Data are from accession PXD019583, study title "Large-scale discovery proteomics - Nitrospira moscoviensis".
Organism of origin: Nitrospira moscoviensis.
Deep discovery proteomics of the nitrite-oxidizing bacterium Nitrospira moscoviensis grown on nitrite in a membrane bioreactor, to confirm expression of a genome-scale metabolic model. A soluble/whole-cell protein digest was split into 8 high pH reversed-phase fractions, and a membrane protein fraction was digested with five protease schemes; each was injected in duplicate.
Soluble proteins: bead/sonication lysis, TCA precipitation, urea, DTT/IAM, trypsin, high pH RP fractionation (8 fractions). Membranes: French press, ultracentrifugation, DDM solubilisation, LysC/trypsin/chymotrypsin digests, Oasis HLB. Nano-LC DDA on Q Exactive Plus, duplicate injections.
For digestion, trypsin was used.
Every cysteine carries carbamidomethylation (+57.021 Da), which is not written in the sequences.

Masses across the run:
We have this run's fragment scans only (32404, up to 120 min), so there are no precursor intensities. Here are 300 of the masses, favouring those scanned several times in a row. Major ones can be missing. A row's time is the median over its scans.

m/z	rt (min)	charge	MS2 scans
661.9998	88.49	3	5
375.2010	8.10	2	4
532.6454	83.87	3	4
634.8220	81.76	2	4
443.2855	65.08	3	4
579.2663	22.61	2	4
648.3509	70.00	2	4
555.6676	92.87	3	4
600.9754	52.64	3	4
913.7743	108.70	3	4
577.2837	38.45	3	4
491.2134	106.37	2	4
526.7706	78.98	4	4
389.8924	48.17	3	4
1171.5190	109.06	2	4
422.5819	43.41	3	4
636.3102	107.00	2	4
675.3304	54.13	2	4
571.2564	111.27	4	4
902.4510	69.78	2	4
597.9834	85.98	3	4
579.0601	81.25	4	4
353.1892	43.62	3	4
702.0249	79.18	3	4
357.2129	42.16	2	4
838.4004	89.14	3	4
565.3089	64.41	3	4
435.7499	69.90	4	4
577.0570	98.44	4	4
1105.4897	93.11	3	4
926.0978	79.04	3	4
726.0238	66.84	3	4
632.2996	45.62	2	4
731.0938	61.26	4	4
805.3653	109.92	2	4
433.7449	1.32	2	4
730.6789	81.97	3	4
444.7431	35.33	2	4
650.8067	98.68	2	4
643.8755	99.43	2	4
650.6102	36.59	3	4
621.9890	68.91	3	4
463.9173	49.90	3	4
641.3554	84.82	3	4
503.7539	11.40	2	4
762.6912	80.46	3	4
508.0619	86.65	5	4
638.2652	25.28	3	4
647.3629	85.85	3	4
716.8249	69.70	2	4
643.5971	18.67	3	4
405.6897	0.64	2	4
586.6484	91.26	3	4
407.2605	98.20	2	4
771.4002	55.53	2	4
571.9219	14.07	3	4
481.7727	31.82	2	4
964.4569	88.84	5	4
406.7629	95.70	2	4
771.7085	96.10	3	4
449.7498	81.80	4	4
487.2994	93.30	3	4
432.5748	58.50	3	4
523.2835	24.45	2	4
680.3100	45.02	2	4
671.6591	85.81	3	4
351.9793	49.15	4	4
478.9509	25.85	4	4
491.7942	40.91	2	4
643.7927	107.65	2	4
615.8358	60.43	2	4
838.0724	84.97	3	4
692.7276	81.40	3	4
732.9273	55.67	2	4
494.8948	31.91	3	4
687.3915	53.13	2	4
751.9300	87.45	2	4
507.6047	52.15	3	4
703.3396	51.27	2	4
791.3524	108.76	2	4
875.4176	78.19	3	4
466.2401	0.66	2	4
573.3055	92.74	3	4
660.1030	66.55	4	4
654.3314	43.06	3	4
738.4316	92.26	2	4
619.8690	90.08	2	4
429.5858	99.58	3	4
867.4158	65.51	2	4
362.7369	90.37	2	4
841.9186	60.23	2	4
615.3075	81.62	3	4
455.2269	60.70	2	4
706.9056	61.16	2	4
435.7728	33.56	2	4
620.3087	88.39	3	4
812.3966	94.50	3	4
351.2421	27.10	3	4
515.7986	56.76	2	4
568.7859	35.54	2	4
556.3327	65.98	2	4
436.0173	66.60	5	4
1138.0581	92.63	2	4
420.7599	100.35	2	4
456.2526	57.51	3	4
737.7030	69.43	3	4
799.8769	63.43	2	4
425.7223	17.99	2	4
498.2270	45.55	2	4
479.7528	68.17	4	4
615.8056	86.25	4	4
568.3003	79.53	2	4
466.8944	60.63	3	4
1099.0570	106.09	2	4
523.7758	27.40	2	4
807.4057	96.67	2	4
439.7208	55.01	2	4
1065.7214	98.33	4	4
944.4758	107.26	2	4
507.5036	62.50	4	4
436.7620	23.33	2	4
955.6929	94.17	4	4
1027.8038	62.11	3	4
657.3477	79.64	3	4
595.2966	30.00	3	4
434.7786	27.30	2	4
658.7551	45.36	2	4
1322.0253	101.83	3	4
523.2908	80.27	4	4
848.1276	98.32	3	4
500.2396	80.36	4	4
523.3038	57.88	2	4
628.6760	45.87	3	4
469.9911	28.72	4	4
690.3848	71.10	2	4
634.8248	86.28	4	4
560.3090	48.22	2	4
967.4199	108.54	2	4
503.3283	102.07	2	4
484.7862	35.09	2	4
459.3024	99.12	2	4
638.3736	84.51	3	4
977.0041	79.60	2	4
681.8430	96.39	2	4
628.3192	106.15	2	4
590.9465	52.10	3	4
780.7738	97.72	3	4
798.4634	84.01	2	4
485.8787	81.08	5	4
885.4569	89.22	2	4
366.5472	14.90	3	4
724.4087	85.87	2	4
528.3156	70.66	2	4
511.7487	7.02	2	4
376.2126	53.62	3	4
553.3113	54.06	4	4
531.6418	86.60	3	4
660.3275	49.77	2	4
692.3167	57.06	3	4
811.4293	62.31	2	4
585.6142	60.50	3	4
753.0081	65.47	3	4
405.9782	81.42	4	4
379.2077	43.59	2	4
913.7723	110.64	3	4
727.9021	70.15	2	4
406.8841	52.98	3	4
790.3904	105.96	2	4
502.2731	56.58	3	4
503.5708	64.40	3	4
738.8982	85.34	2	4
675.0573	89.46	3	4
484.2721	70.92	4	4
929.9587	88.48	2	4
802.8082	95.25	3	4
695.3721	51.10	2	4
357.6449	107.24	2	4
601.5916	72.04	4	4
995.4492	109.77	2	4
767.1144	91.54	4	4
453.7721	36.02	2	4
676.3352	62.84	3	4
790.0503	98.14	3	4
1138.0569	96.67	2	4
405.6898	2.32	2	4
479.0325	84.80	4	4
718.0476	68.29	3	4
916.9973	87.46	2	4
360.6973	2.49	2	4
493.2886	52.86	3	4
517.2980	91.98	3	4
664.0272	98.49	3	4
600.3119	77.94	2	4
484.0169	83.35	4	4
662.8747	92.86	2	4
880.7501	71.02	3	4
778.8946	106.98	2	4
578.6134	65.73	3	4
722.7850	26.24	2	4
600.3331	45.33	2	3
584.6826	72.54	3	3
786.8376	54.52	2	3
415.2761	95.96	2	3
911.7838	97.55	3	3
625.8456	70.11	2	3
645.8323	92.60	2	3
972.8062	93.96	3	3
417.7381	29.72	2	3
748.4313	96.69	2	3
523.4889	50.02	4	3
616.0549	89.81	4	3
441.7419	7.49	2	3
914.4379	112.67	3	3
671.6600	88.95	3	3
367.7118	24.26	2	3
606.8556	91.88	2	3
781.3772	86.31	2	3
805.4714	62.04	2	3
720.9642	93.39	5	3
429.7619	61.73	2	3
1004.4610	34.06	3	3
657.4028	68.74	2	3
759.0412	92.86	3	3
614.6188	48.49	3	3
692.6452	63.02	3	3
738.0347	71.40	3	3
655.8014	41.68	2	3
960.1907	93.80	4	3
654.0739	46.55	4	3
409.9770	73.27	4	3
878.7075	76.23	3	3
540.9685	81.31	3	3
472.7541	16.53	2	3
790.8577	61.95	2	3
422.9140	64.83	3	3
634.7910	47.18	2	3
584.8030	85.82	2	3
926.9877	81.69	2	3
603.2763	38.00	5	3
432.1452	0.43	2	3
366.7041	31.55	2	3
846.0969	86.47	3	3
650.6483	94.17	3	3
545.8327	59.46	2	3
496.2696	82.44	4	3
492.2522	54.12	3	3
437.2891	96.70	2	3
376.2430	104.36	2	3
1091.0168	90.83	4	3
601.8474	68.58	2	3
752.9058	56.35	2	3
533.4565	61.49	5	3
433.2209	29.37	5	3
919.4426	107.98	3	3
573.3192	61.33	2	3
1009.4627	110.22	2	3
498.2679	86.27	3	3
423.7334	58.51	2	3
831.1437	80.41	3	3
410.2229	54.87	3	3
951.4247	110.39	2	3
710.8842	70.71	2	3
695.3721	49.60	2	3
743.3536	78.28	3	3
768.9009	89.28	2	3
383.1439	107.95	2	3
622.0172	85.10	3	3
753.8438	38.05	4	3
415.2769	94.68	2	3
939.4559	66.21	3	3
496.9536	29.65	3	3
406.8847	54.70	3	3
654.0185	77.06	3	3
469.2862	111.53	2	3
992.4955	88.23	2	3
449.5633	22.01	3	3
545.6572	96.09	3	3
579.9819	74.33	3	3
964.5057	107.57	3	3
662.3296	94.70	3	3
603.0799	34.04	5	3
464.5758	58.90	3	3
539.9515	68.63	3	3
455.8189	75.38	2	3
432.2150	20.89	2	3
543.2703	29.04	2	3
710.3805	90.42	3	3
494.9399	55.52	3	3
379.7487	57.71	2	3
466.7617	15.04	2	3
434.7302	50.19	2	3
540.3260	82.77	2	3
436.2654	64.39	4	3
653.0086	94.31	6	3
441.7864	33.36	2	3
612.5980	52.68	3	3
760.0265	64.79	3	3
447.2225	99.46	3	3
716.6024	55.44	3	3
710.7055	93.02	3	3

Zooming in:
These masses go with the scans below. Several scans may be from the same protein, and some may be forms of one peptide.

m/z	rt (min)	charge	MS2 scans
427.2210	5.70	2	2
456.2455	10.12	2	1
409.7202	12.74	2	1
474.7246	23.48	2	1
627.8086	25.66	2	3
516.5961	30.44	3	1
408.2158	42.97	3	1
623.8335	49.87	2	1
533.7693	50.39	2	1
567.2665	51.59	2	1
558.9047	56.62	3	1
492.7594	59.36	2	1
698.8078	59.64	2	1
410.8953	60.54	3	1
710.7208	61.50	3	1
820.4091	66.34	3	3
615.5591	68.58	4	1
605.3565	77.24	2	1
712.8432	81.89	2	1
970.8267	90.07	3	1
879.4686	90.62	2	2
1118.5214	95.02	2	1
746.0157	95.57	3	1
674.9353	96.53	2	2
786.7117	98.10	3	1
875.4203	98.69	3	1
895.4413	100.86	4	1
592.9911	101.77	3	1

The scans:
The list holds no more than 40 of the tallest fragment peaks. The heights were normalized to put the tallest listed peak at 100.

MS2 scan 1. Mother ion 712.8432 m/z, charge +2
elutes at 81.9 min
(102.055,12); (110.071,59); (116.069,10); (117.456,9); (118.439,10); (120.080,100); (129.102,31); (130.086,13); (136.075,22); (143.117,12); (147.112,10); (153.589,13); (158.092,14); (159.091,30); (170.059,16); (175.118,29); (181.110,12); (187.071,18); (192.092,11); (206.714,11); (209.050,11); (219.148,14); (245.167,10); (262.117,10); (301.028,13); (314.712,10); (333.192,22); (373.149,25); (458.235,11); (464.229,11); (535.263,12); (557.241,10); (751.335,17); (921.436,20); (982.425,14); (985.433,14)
Candidate: EGFGIAVSEAMWK
Posterior probability: 99%
Source protein: Trehalose synthase (treT, A0A0K2GH21)
Annotated peaks: 102.055 is a(1); 120.080 is imm F; 129.102 is y(1)-18; 130.086 is y(1)-17; 147.112 is y(1); 159.091 is imm W; 187.071 is b(2); 262.117 is int. GFG; 333.192 is y(2); 373.149 is b(4)-18; 464.229 is y(3); 535.263 is y(4); 751.335 is y(6); 921.436 is y(8)

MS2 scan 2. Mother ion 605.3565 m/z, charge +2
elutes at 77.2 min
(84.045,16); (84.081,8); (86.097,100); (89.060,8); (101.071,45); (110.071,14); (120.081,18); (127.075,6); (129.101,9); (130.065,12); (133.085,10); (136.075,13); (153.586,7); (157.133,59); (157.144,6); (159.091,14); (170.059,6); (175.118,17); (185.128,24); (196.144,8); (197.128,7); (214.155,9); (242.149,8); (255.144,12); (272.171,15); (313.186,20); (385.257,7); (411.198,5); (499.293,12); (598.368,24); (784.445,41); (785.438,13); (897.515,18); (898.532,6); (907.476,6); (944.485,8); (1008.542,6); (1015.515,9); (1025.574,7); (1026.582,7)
Candidate: AIQLWVNLPR
Posterior probability: 99%
Source protein: Putative Quercetin 2,3-dioxygenase (NITMOv2_0011, A0A0K2G6A6)
Annotated peaks: 84.045 is imm Q-17; 86.097 is imm L/I; 101.071 is imm Q; 157.133 is a(2); 159.091 is imm W; 175.118 is y(1); 185.128 is b(2); 214.155 is int. IQ-28; 242.149 is int. IQ; 255.144 is y(2)-17; 272.171 is y(2); 313.186 is b(3); 385.257 is y(3); 499.293 is y(4); 598.368 is y(5); 784.445 is y(6); 897.515 is y(7); 1025.574 is y(8); 1026.582 is y(8) 13C

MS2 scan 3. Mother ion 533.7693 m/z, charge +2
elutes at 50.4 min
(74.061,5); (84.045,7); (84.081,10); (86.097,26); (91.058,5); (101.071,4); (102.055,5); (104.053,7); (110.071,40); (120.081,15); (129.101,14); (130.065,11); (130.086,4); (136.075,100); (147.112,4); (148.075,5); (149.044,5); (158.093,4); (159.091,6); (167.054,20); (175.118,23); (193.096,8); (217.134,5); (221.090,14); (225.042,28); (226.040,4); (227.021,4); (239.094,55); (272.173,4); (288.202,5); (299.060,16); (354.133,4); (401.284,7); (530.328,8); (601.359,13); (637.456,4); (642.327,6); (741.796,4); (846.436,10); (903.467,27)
Candidate: YGGGMAEILR
Posterior probability: 99%
Source protein: Trehalose synthase (treT, A0A0K2GH21)
Annotated peaks: 84.045 is imm E-18; 86.097 is imm L/I; 102.055 is imm E; 104.053 is imm M; 136.075 is imm Y; 158.093 is y(1)-17; 175.118 is y(1); 193.096 is a(2); 221.090 is b(2); 288.202 is y(2); 401.284 is y(3); 530.328 is y(4); 601.359 is y(5); 846.436 is y(8); 903.467 is y(9)

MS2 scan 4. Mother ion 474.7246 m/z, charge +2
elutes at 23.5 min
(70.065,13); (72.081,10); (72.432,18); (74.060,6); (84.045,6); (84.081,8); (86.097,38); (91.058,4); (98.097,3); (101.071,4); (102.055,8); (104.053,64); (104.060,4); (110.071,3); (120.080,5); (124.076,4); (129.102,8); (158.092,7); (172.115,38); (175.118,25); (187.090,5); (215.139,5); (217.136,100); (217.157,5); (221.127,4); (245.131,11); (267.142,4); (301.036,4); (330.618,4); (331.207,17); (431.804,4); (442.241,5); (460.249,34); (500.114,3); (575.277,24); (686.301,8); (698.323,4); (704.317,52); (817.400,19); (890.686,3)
Candidate: MLEDEGVR
Posterior probability: 99%
Source protein: Pyruvate:ferredoxin oxidoreductase alpha subunit (porA, A0A0K2G8Q9)
Annotated peaks: 72.081 is imm V; 84.045 is imm E-18; 86.097 is imm L/I; 102.055 is imm E; 104.053 is imm M; 158.092 is y(1)-17; 175.118 is y(1); 217.136 is a(2); 245.131 is b(2); 331.207 is y(3); 442.241 is y(4)-18; 460.249 is y(4); 575.277 is y(5); 686.301 is y(6)-18; 704.317 is y(6); 817.400 is y(7)

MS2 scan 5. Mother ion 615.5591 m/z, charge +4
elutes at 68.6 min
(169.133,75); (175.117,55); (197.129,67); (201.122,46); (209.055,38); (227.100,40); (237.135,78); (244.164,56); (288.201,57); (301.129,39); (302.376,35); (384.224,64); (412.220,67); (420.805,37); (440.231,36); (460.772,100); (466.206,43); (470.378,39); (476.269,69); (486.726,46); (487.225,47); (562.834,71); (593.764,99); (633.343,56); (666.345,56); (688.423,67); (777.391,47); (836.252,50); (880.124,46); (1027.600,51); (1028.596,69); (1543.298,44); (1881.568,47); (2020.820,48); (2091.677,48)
Candidate: VHAGPHVCGGMTMPPEIIVSEIK
Posterior probability: 90%
Source protein: Pyruvate:ferredoxin oxidoreductase alpha subunit (porA, A0A0K2G8Q9)
Annotated peaks: 237.135 is b(2); 476.269 is y(4); 486.726 is b(10)(2+); 487.225 is b(10)(2+) 13C; 562.834 is y(10)(2+); 593.764 is b(12)-18(2+); 688.423 is y(6); 1027.600 is y(9)

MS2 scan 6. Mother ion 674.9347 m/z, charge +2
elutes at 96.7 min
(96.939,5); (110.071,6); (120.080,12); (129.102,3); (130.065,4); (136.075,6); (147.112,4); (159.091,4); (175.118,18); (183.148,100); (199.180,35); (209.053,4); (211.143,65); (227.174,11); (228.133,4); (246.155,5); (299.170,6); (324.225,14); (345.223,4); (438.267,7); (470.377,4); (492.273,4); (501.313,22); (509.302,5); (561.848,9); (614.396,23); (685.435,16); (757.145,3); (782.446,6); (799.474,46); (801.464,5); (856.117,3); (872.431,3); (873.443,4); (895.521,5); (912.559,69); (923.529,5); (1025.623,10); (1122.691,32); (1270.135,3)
Candidate: LIPILNALGVVAR
Posterior probability: 99%
Source protein: Trehalose synthase (treT, A0A0K2GH21)
Annotated peaks: 175.118 is y(1); 183.148 is int. IP-28; 199.180 is a(2); 211.143 is int. IP; 227.174 is b(2); 228.133 is int. LN; 246.155 is y(2); 299.170 is int. LNA; 324.225 is b(3); 345.223 is y(3); 438.267 is int. PILN; 501.313 is y(5); 509.302 is int. PILNA; 561.848 is y(11)(2+); 614.396 is y(6); 685.435 is y(7); 782.446 is y(8)-17; 799.474 is y(8); 912.559 is y(9); 1122.691 is y(11)

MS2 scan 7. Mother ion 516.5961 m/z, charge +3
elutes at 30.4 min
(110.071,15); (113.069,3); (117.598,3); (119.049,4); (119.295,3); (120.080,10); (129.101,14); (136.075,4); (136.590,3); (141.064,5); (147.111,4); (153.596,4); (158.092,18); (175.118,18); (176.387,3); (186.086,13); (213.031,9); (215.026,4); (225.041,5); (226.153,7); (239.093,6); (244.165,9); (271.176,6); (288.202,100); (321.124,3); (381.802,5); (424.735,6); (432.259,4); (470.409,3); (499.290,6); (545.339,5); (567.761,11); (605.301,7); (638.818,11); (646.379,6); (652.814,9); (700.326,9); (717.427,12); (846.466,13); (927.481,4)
Candidate: ARELDDYRDVAPK
Posterior probability: 90%
Source protein: Trehalose synthase (treT, A0A0K2GH21)
Annotated peaks: 129.101 is y(1)-18; 136.075 is imm Y; 147.111 is y(1); 226.153 is y(2)-18; 244.165 is y(2); 424.735 is y(7)(2+); 567.761 is b(9)(2+); 652.814 is b(11)(2+); 700.326 is b(6)
Further peaks fit a co-eluting peptide: NAEATLASVR (2+), giving 175.118 is y(1); 186.086 is b(2); 432.259 is y(4); 545.339 is y(5); 717.427 is y(7); 846.466 is y(8)

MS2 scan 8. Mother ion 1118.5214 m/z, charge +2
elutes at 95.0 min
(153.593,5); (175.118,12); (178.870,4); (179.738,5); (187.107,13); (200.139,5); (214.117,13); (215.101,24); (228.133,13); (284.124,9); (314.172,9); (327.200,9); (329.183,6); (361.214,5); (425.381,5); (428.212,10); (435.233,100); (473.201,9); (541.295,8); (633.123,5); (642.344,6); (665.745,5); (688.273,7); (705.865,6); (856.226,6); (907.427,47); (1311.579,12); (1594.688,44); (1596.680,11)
Candidate: DVVNLTPADMCLPPYDPYR
Posterior probability: 99%
Source protein: Pyruvate:ferredoxin oxidoreductase alpha subunit (porA, A0A0K2G8Q9)
Annotated peaks: 175.118 is y(1); 187.107 is a(2); 200.139 is int. NL-28; 214.117 is int. VN; 215.101 is b(2); 228.133 is int. NL; 284.124 is int. PAD; 314.172 is b(3); 327.200 is int. VNL; 329.183 is int. NLT; 428.212 is b(4); 435.233 is y(3); 473.201 is int. PPYD; 541.295 is b(5); 642.344 is b(6); 688.273 is int. PADMCL; 907.427 is y(7); 1311.579 is y(10); 1594.688 is y(13)

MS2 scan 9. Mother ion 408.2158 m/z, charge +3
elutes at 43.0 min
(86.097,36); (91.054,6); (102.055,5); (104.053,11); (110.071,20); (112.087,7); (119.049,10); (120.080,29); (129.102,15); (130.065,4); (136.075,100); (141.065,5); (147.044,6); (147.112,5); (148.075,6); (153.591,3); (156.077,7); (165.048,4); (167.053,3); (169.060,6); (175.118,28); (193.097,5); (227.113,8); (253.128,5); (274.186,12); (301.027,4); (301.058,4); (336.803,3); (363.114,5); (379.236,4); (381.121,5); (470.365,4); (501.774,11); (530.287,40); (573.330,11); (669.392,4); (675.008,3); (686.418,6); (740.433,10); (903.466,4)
Candidate: YGGGMAEILRR
Posterior probability: 99%
Source protein: Trehalose synthase (treT, A0A0K2GH21)
Annotated peaks: 86.097 is imm L/I; 102.055 is imm E; 104.053 is imm M; 112.087 is imm R-17; 136.075 is imm Y; 175.118 is y(1); 193.097 is a(2); 379.236 is y(6)(2+); 501.774 is y(9)(2+); 530.287 is y(10)(2+); 740.433 is y(6)-17

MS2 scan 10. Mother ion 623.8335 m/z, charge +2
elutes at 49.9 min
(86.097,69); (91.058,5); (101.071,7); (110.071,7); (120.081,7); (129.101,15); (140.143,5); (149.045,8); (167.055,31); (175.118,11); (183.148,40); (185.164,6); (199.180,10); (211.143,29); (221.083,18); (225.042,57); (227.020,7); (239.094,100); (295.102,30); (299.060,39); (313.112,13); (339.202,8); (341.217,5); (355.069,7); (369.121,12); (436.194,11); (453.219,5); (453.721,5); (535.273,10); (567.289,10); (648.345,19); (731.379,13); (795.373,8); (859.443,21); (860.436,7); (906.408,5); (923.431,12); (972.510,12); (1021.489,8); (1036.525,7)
Candidate: LPIQM[Oxidation]IVTCR
Posterior probability: 99%
Source protein: Pyruvate:ferredoxin oxidoreductase alpha subunit (porA, A0A0K2G8Q9)
Annotated peaks: 86.097 is imm L/I; 101.071 is imm Q; 175.118 is y(1); 183.148 is a(2); 211.143 is b(2); 339.202 is int. PIQ; 436.194 is y(3); 453.219 is y(7)-18(2+); 453.721 is y(7)-18(2+) 13C; 535.273 is y(4); 567.289 is y(9)(2+); 648.345 is y(5); 731.379 is y(6)-64; 795.373 is y(6); 859.443 is y(7)-64; 906.408 is y(7)-17; 923.431 is y(7); 1036.525 is y(8)

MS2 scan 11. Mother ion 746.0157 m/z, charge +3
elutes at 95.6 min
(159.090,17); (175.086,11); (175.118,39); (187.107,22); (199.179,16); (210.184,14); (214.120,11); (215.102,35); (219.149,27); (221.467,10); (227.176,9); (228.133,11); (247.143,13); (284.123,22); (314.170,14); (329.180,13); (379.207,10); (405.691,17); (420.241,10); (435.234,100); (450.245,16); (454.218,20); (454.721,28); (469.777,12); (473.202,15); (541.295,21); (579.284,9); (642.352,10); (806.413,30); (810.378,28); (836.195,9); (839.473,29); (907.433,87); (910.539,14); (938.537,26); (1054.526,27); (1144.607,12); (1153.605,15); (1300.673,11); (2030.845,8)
The same neutral mass as scan 8, at another charge. The peaks in common include that scan's b(2), b(3), b(5), b(6), y(1), y(3) and y(7).
Candidate: DVVNLTPADMCLPPYDPYR
Posterior probability: 90%
Source protein: Pyruvate:ferredoxin oxidoreductase alpha subunit (porA, A0A0K2G8Q9)
Annotated peaks: 175.118 is y(1); 187.107 is a(2); 214.120 is int. VN; 215.102 is b(2); 228.133 is int. NL; 284.123 is int. PAD; 314.170 is b(3); 329.180 is int. NLT; 405.691 is y(6)(2+); 435.234 is y(3); 454.218 is y(7)(2+); 473.202 is int. PPYD; 541.295 is b(5); 642.352 is b(6); 810.378 is y(6); 907.433 is y(7)

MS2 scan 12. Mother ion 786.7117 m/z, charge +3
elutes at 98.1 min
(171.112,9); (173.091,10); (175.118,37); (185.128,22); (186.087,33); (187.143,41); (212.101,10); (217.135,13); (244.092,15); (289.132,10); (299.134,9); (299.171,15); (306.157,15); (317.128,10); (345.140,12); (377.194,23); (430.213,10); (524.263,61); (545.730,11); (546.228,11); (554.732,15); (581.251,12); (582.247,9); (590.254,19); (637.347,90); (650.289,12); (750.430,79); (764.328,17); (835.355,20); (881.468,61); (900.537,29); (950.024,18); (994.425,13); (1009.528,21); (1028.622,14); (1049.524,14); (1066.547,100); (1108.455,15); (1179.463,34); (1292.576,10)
Candidate: GDATPNHETANALGQMILFAMR
Posterior probability: 99%
Source protein: Helix-turn-helix domain protein (NITMOv2_2937, A0A0K2GFG3)
Annotated peaks: 171.112 is int. LG; 173.091 is int. AT; 175.118 is y(1); 185.128 is int. AL; 186.087 is int. AN; 212.101 is int. PN; 244.092 is b(3); 289.132 is y(2)-17; 299.171 is int. NAL; 306.157 is y(2); 317.128 is int. GQM; 345.140 is b(4); 377.194 is y(3); 430.213 is int. LGQM; 524.263 is y(4); 545.730 is b(11)-18(2+); 546.228 is b(11)-17(2+); 554.732 is b(11)(2+); 581.251 is b(12)-18(2+); 590.254 is b(12)(2+); 637.347 is y(5); 650.289 is int. PNHETA; 750.430 is y(6); 881.468 is y(7); 994.425 is b(10); 1009.528 is y(8); 1049.524 is y(9)-17; 1066.547 is y(9); 1108.455 is b(11); 1292.576 is b(13)

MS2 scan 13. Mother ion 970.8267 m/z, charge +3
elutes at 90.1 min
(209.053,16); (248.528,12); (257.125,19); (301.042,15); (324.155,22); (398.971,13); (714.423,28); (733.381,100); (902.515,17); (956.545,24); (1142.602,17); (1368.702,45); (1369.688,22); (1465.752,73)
Candidate: NAAGNDPDVHVLQLPPEADLELNALQR selected as M+1
Posterior probability: 60%
Could also be: anything else - 40%
Source protein: Trehalose synthase (treT, A0A0K2GH21), if the peptide is right
Annotated peaks: 257.125 is b(3); 324.155 is int. PPE; 714.423 is y(6); 733.381 is y(13)(2+); 956.545 is y(8); 1142.602 is y(10); 1368.702 is y(12); 1465.752 is y(13)

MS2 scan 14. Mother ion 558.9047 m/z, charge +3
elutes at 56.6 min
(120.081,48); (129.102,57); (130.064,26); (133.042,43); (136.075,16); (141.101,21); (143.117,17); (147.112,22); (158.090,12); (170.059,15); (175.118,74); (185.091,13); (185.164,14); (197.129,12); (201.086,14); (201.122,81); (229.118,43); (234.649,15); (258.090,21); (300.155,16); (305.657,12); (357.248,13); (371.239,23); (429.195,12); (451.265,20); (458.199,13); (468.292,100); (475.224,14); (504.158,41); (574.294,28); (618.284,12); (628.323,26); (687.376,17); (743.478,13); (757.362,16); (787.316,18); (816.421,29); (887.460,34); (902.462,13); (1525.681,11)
Candidate: SPVPCMDMECPPVR
Posterior probability: 99%
Source protein: Pyruvate:ferredoxin oxidoreductase alpha subunit (porA, A0A0K2G8Q9)
Annotated peaks: 133.042 is imm C(cam); 158.090 is y(1)-17; 175.118 is y(1); 185.091 is b(2); 234.649 is y(4)(2+); 371.239 is y(3); 451.265 is y(4)-17; 468.292 is y(4); 504.158 is int. PCMD; 628.323 is y(5); 757.362 is y(6); 787.316 is b(7)

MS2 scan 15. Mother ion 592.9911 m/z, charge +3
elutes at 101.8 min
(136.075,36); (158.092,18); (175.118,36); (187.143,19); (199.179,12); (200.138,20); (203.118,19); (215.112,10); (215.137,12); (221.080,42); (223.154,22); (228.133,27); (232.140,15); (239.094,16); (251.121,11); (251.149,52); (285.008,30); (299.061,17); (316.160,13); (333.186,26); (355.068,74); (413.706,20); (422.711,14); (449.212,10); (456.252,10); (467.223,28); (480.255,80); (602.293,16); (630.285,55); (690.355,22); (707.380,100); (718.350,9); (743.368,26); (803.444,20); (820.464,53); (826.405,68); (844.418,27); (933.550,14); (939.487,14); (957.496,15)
Candidate: HLSEYLTLLNLFTGR
Posterior probability: 99%
Source protein: Trehalose synthase (treT, A0A0K2GH21)
Annotated peaks: 136.075 is imm Y; 158.092 is y(1)-17; 175.118 is y(1); 187.143 is int. LT-28; 200.138 is int. LN-28; 215.112 is y(2)-17; 215.137 is int. LT; 223.154 is a(2); 228.133 is int. LN; 232.140 is y(2); 251.149 is b(2); 316.160 is y(3)-17; 333.186 is y(3); 413.706 is b(7)-18(2+); 422.711 is b(7)(2+); 449.212 is b(4)-18; 467.223 is b(4); 480.255 is y(4); 602.293 is a(5); 630.285 is b(5); 690.355 is y(6)-17; 707.380 is y(6); 743.368 is b(6); 803.444 is y(7)-17; 820.464 is y(7); 826.405 is b(7)-18; 844.418 is b(7); 933.550 is y(8); 939.487 is b(8)-18; 957.496 is b(8)

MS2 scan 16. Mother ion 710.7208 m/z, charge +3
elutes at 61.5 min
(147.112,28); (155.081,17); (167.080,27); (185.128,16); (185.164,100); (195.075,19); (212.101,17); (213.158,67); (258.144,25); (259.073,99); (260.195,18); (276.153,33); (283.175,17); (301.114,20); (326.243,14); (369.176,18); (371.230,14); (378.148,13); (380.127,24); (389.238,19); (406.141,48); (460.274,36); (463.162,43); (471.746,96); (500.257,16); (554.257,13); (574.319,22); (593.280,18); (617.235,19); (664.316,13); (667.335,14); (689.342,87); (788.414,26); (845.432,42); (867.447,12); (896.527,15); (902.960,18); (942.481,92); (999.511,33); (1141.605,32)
Candidate: LVLAGGGVAHNPEGEAVVAEIK
Posterior probability: 90%
Source protein: Trehalose synthase (treT, A0A0K2GH21)
Annotated peaks: 147.112 is y(1); 185.164 is a(2); 213.158 is b(2); 260.195 is y(2); 326.243 is b(3); 371.230 is y(3)-18; 389.238 is y(3); 460.274 is y(4); 867.447 is y(18)(2+); 902.960 is y(19)(2+); 1141.605 is y(11)
Further peaks fit a co-eluting peptide: QM[Oxidation]FGPGVDNAIEK (2+), giving 276.153 is y(2); 574.319 is y(5); 689.342 is y(6); 788.414 is y(7); 845.432 is y(8); 942.481 is y(9); 999.511 is y(10)

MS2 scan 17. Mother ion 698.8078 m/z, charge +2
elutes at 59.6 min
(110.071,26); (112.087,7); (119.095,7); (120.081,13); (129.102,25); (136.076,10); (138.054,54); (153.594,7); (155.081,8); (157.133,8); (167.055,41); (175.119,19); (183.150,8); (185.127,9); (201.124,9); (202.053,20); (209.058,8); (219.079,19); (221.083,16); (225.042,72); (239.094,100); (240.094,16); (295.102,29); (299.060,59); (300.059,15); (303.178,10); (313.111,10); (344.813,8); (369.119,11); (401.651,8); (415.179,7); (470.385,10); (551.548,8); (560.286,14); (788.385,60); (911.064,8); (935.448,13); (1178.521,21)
Candidate: AM[Oxidation]ENFPMWAGAR
Posterior probability: 99%
Source protein: Pyruvate:ferredoxin oxidoreductase alpha subunit (porA, A0A0K2G8Q9)
Annotated peaks: 112.087 is imm R-17; 120.081 is imm F; 155.081 is b(2)-64; 175.119 is y(1); 219.079 is b(2); 303.178 is y(3); 415.179 is int. PMW; 560.286 is y(5); 788.385 is y(7); 935.448 is y(8); 1178.521 is y(10)

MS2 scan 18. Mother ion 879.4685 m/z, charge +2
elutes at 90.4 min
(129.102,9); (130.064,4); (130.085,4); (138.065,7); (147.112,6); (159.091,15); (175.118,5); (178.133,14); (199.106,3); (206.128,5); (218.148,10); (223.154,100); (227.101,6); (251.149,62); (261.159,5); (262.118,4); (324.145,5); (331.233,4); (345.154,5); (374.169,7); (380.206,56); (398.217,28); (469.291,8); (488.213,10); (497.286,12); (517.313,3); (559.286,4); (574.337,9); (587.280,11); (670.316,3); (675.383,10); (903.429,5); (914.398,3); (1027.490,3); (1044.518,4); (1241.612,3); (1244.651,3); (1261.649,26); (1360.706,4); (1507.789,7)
Candidate: HIFVPEFNVTGWLAK
Posterior probability: 99%
Source protein: Pyruvate:ferredoxin oxidoreductase alpha subunit (porA, A0A0K2G8Q9)
Annotated peaks: 129.102 is y(1)-18; 130.085 is y(1)-17; 147.112 is y(1); 159.091 is imm W; 199.106 is int. PE-28; 218.148 is y(2); 223.154 is a(2); 227.101 is int. PE; 251.149 is b(2); 261.159 is int. IF; 262.118 is int. FN; 331.233 is y(3); 345.154 is int. TGW; 374.169 is int. PEF; 380.206 is b(3)-18; 398.217 is b(3); 469.291 is a(4); 488.213 is int. PEFN; 497.286 is b(4); 517.313 is y(4); 574.337 is y(5); 587.280 is int. PEFNV; 675.383 is y(6); 1241.612 is b(11); 1244.651 is y(11)-17; 1261.649 is y(11); 1360.706 is y(12); 1507.789 is y(13)

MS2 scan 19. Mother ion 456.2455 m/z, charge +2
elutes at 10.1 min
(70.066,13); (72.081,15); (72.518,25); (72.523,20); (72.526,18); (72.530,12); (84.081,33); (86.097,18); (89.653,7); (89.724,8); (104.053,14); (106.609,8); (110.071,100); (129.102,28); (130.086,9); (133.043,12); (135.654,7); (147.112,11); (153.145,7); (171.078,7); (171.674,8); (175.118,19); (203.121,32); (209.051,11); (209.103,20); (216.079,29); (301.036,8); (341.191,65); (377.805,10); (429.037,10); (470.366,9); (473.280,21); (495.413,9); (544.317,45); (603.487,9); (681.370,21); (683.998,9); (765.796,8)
Candidate: MVHALQGR
Posterior probability: 99%
Source protein: Trehalose synthase (treT, A0A0K2GH21)
Annotated peaks: 72.081 is imm V; 86.097 is imm L/I; 104.053 is imm M; 110.071 is imm H; 175.118 is y(1); 203.121 is a(2); 209.103 is int. HA; 341.191 is y(6)(2+); 473.280 is y(4); 544.317 is y(5); 681.370 is y(6)

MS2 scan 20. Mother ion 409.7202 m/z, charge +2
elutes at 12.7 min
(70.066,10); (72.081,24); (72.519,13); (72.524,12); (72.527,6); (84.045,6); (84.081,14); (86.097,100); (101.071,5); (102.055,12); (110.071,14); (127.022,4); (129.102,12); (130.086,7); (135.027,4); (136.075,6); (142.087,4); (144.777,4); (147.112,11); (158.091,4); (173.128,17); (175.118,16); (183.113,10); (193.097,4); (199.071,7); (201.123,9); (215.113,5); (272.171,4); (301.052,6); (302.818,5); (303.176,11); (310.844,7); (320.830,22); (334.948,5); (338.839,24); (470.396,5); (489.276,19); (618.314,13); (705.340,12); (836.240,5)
Candidate: LSESVAGR
Posterior probability: 99%
Source protein: Trehalose synthase (treT, A0A0K2GH21)
Annotated peaks: 72.081 is imm V; 84.045 is imm E-18; 86.097 is imm L/I; 102.055 is imm E; 158.091 is y(1)-17; 173.128 is a(2); 175.118 is y(1); 183.113 is b(2)-18; 201.123 is b(2); 215.113 is y(2)-17; 303.176 is y(3); 489.276 is y(5); 618.314 is y(6)

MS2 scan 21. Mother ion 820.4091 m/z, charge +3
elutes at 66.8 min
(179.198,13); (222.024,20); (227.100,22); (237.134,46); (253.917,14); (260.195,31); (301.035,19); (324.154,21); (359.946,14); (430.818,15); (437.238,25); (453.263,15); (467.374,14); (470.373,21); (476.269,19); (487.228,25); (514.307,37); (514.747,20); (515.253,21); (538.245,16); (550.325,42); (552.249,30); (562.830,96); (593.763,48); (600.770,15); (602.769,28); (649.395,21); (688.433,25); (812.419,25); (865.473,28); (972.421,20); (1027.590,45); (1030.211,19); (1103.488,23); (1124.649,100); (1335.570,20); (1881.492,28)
Same neutral mass as scan 5, in a different charge state, but 2 min earlier. The peaks in common include that scan's b(2), y(4), y(9) and y(10)(2+).
Candidate: VHAGPHVCGGMTMPPEIIVSEIK
Posterior probability: 90%
Source protein: Pyruvate:ferredoxin oxidoreductase alpha subunit (porA, A0A0K2G8Q9)
Annotated peaks: 227.100 is int. PE; 237.134 is b(2); 260.195 is y(2); 324.154 is int. PPE; 437.238 is int. PPEI; 476.269 is y(4); 514.307 is y(9)(2+); 550.325 is int. PPEII; 552.249 is b(11)(2+); 562.830 is y(10)(2+); 593.763 is b(12)-18(2+); 602.769 is b(12)(2+); 1027.590 is y(9); 1103.488 is b(11); 1124.649 is y(10); 1335.570 is b(13)

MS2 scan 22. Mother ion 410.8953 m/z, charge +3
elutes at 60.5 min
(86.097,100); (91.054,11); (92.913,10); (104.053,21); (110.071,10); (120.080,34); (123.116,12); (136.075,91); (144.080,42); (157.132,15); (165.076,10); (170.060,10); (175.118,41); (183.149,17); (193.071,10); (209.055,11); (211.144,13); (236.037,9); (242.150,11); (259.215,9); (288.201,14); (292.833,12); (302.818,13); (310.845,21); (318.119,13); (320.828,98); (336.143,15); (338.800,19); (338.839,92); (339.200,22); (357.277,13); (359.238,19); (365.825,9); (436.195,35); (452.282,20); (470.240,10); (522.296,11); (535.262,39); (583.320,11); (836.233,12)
Against scan 10, the neutral mass is about 15.99 Da lighter. Recurring here: scan 10's b(2), y(1), y(3) and y(4).
Candidate: LPIQMIVTCR
Posterior probability: 98%
Source protein: Pyruvate:ferredoxin oxidoreductase alpha subunit (porA, A0A0K2G8Q9)
Annotated peaks: 86.097 is imm L/I; 104.053 is imm M; 175.118 is y(1); 183.149 is a(2); 211.144 is b(2); 318.119 is y(2)-17; 339.200 is int. PIQ; 436.195 is y(3); 452.282 is b(4); 470.240 is int. PIQM; 535.262 is y(4); 583.320 is b(5)

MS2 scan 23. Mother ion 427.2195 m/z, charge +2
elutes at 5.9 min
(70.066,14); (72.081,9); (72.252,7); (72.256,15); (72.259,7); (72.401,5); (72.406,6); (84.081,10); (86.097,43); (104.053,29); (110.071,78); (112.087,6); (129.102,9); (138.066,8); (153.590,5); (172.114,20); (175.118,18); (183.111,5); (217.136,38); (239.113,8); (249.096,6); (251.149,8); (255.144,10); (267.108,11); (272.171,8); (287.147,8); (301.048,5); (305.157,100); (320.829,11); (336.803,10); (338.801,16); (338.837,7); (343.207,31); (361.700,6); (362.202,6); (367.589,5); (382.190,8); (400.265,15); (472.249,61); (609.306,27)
Candidate: MLHEAPR
Posterior probability: 99%
Source protein: Pyruvate:ferredoxin oxidoreductase alpha subunit (porA, A0A0K2G8Q9)
Annotated peaks: 70.066 is imm P; 86.097 is imm L/I; 104.053 is imm M; 110.071 is imm H; 112.087 is imm R-17; 175.118 is y(1); 217.136 is a(2); 239.113 is int. HE-28; 249.096 is int. HE-18; 251.149 is int. LH; 255.144 is y(2)-17; 267.108 is int. HE; 272.171 is y(2); 305.157 is y(5)(2+); 343.207 is y(3); 361.700 is y(6)(2+); 382.190 is b(3); 472.249 is y(4); 609.306 is y(5)

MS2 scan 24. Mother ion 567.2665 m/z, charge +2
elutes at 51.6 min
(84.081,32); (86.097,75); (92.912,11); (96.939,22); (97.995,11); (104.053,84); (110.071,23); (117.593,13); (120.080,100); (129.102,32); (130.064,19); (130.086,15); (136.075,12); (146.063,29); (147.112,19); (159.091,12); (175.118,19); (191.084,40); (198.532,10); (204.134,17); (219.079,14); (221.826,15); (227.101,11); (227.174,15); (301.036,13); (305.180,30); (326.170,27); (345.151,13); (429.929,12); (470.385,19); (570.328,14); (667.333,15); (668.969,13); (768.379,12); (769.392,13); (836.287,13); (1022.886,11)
Candidate: MSFTNFTTGK
Posterior probability: 99%
Source protein: Activator of Hsp90 ATPase 1 family protein (NITMOv2_1380, A0A0K2GB41)
Annotated peaks: 84.081 is imm K-17; 104.053 is imm M; 120.080 is imm F; 129.102 is y(1)-18; 130.086 is y(1)-17; 147.112 is y(1); 191.084 is a(2); 204.134 is y(2); 219.079 is b(2); 305.180 is y(3); 667.333 is y(6); 768.379 is y(7)

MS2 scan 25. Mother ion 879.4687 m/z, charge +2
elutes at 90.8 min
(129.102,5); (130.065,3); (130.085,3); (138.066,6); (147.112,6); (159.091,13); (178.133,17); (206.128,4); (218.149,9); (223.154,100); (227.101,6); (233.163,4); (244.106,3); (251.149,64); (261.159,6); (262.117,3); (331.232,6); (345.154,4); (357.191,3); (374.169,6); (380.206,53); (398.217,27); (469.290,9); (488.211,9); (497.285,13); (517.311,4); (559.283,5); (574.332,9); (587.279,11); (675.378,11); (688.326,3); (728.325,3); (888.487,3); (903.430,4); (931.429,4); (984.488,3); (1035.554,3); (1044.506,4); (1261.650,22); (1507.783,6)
The same precursor as scan 18 and at about the same time. Shared peaks include that scan's y(1), y(2), y(3), y(4), y(5), y(6), y(11) and y(13).
Candidate: HIFVPEFNVTGWLAK
Posterior probability: 99%
Source protein: Pyruvate:ferredoxin oxidoreductase alpha subunit (porA, A0A0K2G8Q9)
Annotated peaks: 129.102 is y(1)-18; 130.085 is y(1)-17; 147.112 is y(1); 159.091 is imm W; 218.149 is y(2); 223.154 is a(2); 227.101 is int. PE; 233.163 is int. IF-28; 244.106 is int. GW; 251.149 is b(2); 261.159 is int. IF; 262.117 is int. FN; 331.232 is y(3); 345.154 is int. TGW; 357.191 is int. GWL; 374.169 is int. PEF; 380.206 is b(3)-18; 398.217 is b(3); 469.290 is a(4); 488.211 is int. PEFN; 497.285 is b(4); 517.311 is y(4); 574.332 is y(5); 587.279 is int. PEFNV; 675.378 is y(6); 688.326 is int. PEFNVT; 888.487 is y(8); 984.488 is b(8); 1035.554 is y(9); 1261.650 is y(11); 1507.783 is y(13)

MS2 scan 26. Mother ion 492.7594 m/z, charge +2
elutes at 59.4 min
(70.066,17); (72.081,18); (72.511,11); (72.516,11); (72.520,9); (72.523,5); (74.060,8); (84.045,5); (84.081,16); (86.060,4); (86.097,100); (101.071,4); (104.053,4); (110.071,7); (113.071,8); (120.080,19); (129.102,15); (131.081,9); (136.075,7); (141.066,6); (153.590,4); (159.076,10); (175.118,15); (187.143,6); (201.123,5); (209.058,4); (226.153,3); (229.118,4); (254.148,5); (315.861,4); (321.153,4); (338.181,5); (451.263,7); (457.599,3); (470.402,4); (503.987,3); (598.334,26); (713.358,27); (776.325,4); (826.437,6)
Candidate: GTIDFLYR
Posterior probability: 99%
Source protein: Trehalose synthase (treT, A0A0K2GH21)
Annotated peaks: 74.060 is imm T; 86.097 is imm L/I; 120.080 is imm F; 131.081 is a(2); 136.075 is imm Y; 141.066 is b(2)-18; 159.076 is b(2); 175.118 is y(1); 201.123 is int. ID-28; 229.118 is int. ID; 254.148 is b(3)-18; 321.153 is y(2)-17; 338.181 is y(2); 451.263 is y(3); 598.334 is y(4); 713.358 is y(5); 826.437 is y(6)

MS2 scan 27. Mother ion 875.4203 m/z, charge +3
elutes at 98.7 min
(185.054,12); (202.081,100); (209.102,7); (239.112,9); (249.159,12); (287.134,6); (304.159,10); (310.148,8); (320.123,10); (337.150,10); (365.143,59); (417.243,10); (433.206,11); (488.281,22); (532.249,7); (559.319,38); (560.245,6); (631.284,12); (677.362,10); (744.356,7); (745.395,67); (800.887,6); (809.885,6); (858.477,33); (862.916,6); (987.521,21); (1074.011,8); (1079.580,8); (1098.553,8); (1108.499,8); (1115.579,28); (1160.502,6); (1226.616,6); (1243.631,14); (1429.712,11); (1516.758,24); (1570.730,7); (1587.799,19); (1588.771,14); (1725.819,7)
Candidate: SNYISYATHASWQQEIWAAIER
Posterior probability: 99%
Source protein: Pyruvate:ferredoxin oxidoreductase alpha subunit (porA, A0A0K2G8Q9)
Annotated peaks: 185.054 is b(2)-17; 202.081 is b(2); 209.102 is int. HA; 239.112 is int. TH; 287.134 is y(2)-17; 304.159 is y(2); 310.148 is int. ATH; 337.150 is a(3); 365.143 is b(3); 417.243 is y(3); 488.281 is y(4); 559.319 is y(5); 745.395 is y(6); 858.477 is y(7); 862.916 is y(14)(2+); 987.521 is y(8); 1074.011 is y(18)(2+); 1098.553 is y(9)-17; 1108.499 is b(10); 1115.579 is y(9); 1226.616 is y(10)-17; 1243.631 is y(10); 1429.712 is y(11); 1516.758 is y(12)

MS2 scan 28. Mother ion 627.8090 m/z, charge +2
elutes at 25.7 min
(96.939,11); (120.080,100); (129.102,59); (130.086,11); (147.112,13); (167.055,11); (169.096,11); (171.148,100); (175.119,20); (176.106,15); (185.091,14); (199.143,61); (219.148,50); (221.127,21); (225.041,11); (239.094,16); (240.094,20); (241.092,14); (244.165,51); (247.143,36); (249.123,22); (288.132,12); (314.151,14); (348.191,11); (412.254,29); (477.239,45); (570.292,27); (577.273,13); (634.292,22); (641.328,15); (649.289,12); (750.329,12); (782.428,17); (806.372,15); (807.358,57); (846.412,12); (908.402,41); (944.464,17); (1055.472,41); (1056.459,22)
Candidate: VFTTTAGPGTM[Oxidation]R
Posterior probability: 90%
Source protein: Pyruvate:ferredoxin oxidoreductase alpha subunit (porA, A0A0K2G8Q9)
Annotated peaks: 120.080 is imm F; 175.119 is y(1); 219.148 is a(2); 247.143 is b(2); 348.191 is b(3); 570.292 is y(6)-64; 577.273 is y(5); 634.292 is y(6); 806.372 is y(8)
Further peaks fit a co-eluting peptide: VVFTGTGDGGTSR (2+), giving 199.143 is b(2); 477.239 is y(5); 649.289 is y(7); 750.329 is y(8); 807.358 is y(9); 908.402 is y(10); 1055.472 is y(11)

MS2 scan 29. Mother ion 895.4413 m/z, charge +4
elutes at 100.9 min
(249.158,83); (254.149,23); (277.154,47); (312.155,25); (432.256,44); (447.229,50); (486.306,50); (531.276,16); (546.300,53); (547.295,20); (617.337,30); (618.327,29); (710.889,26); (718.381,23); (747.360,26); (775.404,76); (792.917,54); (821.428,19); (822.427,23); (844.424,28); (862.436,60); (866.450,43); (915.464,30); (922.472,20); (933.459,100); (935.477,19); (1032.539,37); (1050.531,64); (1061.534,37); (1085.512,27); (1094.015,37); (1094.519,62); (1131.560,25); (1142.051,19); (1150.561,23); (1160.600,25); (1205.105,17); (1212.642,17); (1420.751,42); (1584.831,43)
Candidate: KHSIYWLNGLIDTENTDADIMIVASGTAVSQGR selected as M+3
Posterior probability: 60%
Could also be: KHSIYWLNGLIDTEN[Deamidated]TDADIMIVASGTAVSQGR selected as M+2 - 15%; KHSIYWLN[Deamidated]GLIDTENTDADIMIVASGTAVSQGR selected as M+2 - 10%
Deamidation and a 13C precursor both add about 1 Da.
Source protein: Pyruvate:ferredoxin oxidoreductase alpha subunit (porA, A0A0K2G8Q9)
Annotated peaks (best match): 249.158 is int. IY-28; 277.154 is int. IY; 447.229 is y(4); 546.300 is y(5); 617.337 is y(6); 718.381 is y(7); 775.404 is y(8); 844.424 is y(9)-18; 862.436 is y(9); 915.464 is y(10)-18; 933.459 is y(10); 1032.539 is y(11); 1085.512 is b(19)-17(2+); 1094.015 is b(19)(2+); 1094.519 is b(19)(2+) 13C; 1142.051 is b(20)-17(2+); 1150.561 is b(20)(2+); 1212.642 is b(10)

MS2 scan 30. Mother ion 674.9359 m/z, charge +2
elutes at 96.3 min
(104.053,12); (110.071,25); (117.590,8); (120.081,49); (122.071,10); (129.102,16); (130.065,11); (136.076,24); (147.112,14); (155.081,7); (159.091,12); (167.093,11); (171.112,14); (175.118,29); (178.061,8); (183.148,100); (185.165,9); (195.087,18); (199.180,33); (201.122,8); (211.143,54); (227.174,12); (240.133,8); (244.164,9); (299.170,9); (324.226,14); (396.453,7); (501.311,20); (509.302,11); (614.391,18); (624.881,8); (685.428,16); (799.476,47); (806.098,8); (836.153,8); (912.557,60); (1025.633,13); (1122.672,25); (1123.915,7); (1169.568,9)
The same precursor as scan 6 and at about the same time. The peaks in common include scan 6's b(3), y(1), y(5), y(6), y(7), y(8), y(9) and y(11).
Candidate: LIPILNALGVVAR
Posterior probability: 99%
Source protein: Trehalose synthase (treT, A0A0K2GH21)
Annotated peaks: 175.118 is y(1); 199.180 is a(2); 227.174 is b(2); 299.170 is int. LNA; 324.226 is b(3); 501.311 is y(5); 509.302 is int. PILNA; 614.391 is y(6); 685.428 is y(7); 799.476 is y(8); 912.557 is y(9); 1025.633 is y(10); 1122.672 is y(11)

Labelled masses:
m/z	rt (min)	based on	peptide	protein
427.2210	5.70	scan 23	MLHEAPR	porA
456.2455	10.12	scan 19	MVHALQGR	treT
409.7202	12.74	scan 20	LSESVAGR	treT
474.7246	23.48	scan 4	MLEDEGVR	porA
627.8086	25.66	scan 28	VFTTTAGPGTM[Oxidation]R	porA
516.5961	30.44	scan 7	ARELDDYRDVAPK	treT
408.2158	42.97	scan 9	YGGGMAEILRR	treT
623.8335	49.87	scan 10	LPIQM[Oxidation]IVTCR	porA
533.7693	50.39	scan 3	YGGGMAEILR	treT
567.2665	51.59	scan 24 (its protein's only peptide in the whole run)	MSFTNFTTGK	Activator of Hsp90 ATPase 1 family protein (A0A0K2GB41) (rests on one peptide)
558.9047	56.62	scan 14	SPVPCMDMECPPVR	porA
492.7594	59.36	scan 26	GTIDFLYR	treT
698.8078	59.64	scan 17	AM[Oxidation]ENFPMWAGAR	porA
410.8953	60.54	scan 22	LPIQMIVTCR	porA
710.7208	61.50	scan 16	LVLAGGGVAHNPEGEAVVAEIK	treT
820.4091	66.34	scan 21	VHAGPHVCGGMTMPPEIIVSEIK	porA
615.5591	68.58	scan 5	VHAGPHVCGGMTMPPEIIVSEIK	porA
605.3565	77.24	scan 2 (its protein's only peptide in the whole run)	AIQLWVNLPR	Putative Quercetin 2,3-dioxygenase (A0A0K2G6A6) (rests on one peptide)
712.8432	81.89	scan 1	EGFGIAVSEAMWK	treT
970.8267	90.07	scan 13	NAAGNDPDVHVLQLPPEADLELNALQR selected as M+1 (uncertain)	treT, if the peptide is right
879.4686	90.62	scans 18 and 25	HIFVPEFNVTGWLAK	porA
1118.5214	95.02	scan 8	DVVNLTPADMCLPPYDPYR	porA
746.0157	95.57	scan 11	DVVNLTPADMCLPPYDPYR	porA
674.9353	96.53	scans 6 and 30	LIPILNALGVVAR	treT
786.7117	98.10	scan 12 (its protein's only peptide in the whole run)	GDATPNHETANALGQMILFAMR	Helix-turn-helix domain protein (A0A0K2GFG3) (rests on one peptide)
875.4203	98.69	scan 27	SNYISYATHASWQQEIWAAIER	porA
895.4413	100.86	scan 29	KHSIYWLNGLIDTENTDADIMIVASGTAVSQGR selected as M+3 (uncertain)	porA
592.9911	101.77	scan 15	HLSEYLTLLNLFTGR	treT

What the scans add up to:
- Scans 1, 3, 6, 7, 9, 15, 16, 19, 20, 26 and 30: 10 peptides of Trehalose synthase (treT, A0A0K2GH21). These scans cover residues 2-30, 40-63, 80-87, 248-269, 308-320 and 385-399 of its 401 residues. Scan 13 may belong here too.
- Scans 4, 5, 8, 10, 11, 14, 17, 18, 21, 22, 23, 25, 27, 28 and 29: 11 peptides of Pyruvate:ferredoxin oxidoreductase alpha subunit (porA, A0A0K2G8Q9). These scans cover residues 24-30, 103-136, 204-236, 246-267, 270-302, 307-314, 340-354 and 366-388 of its 403 residues.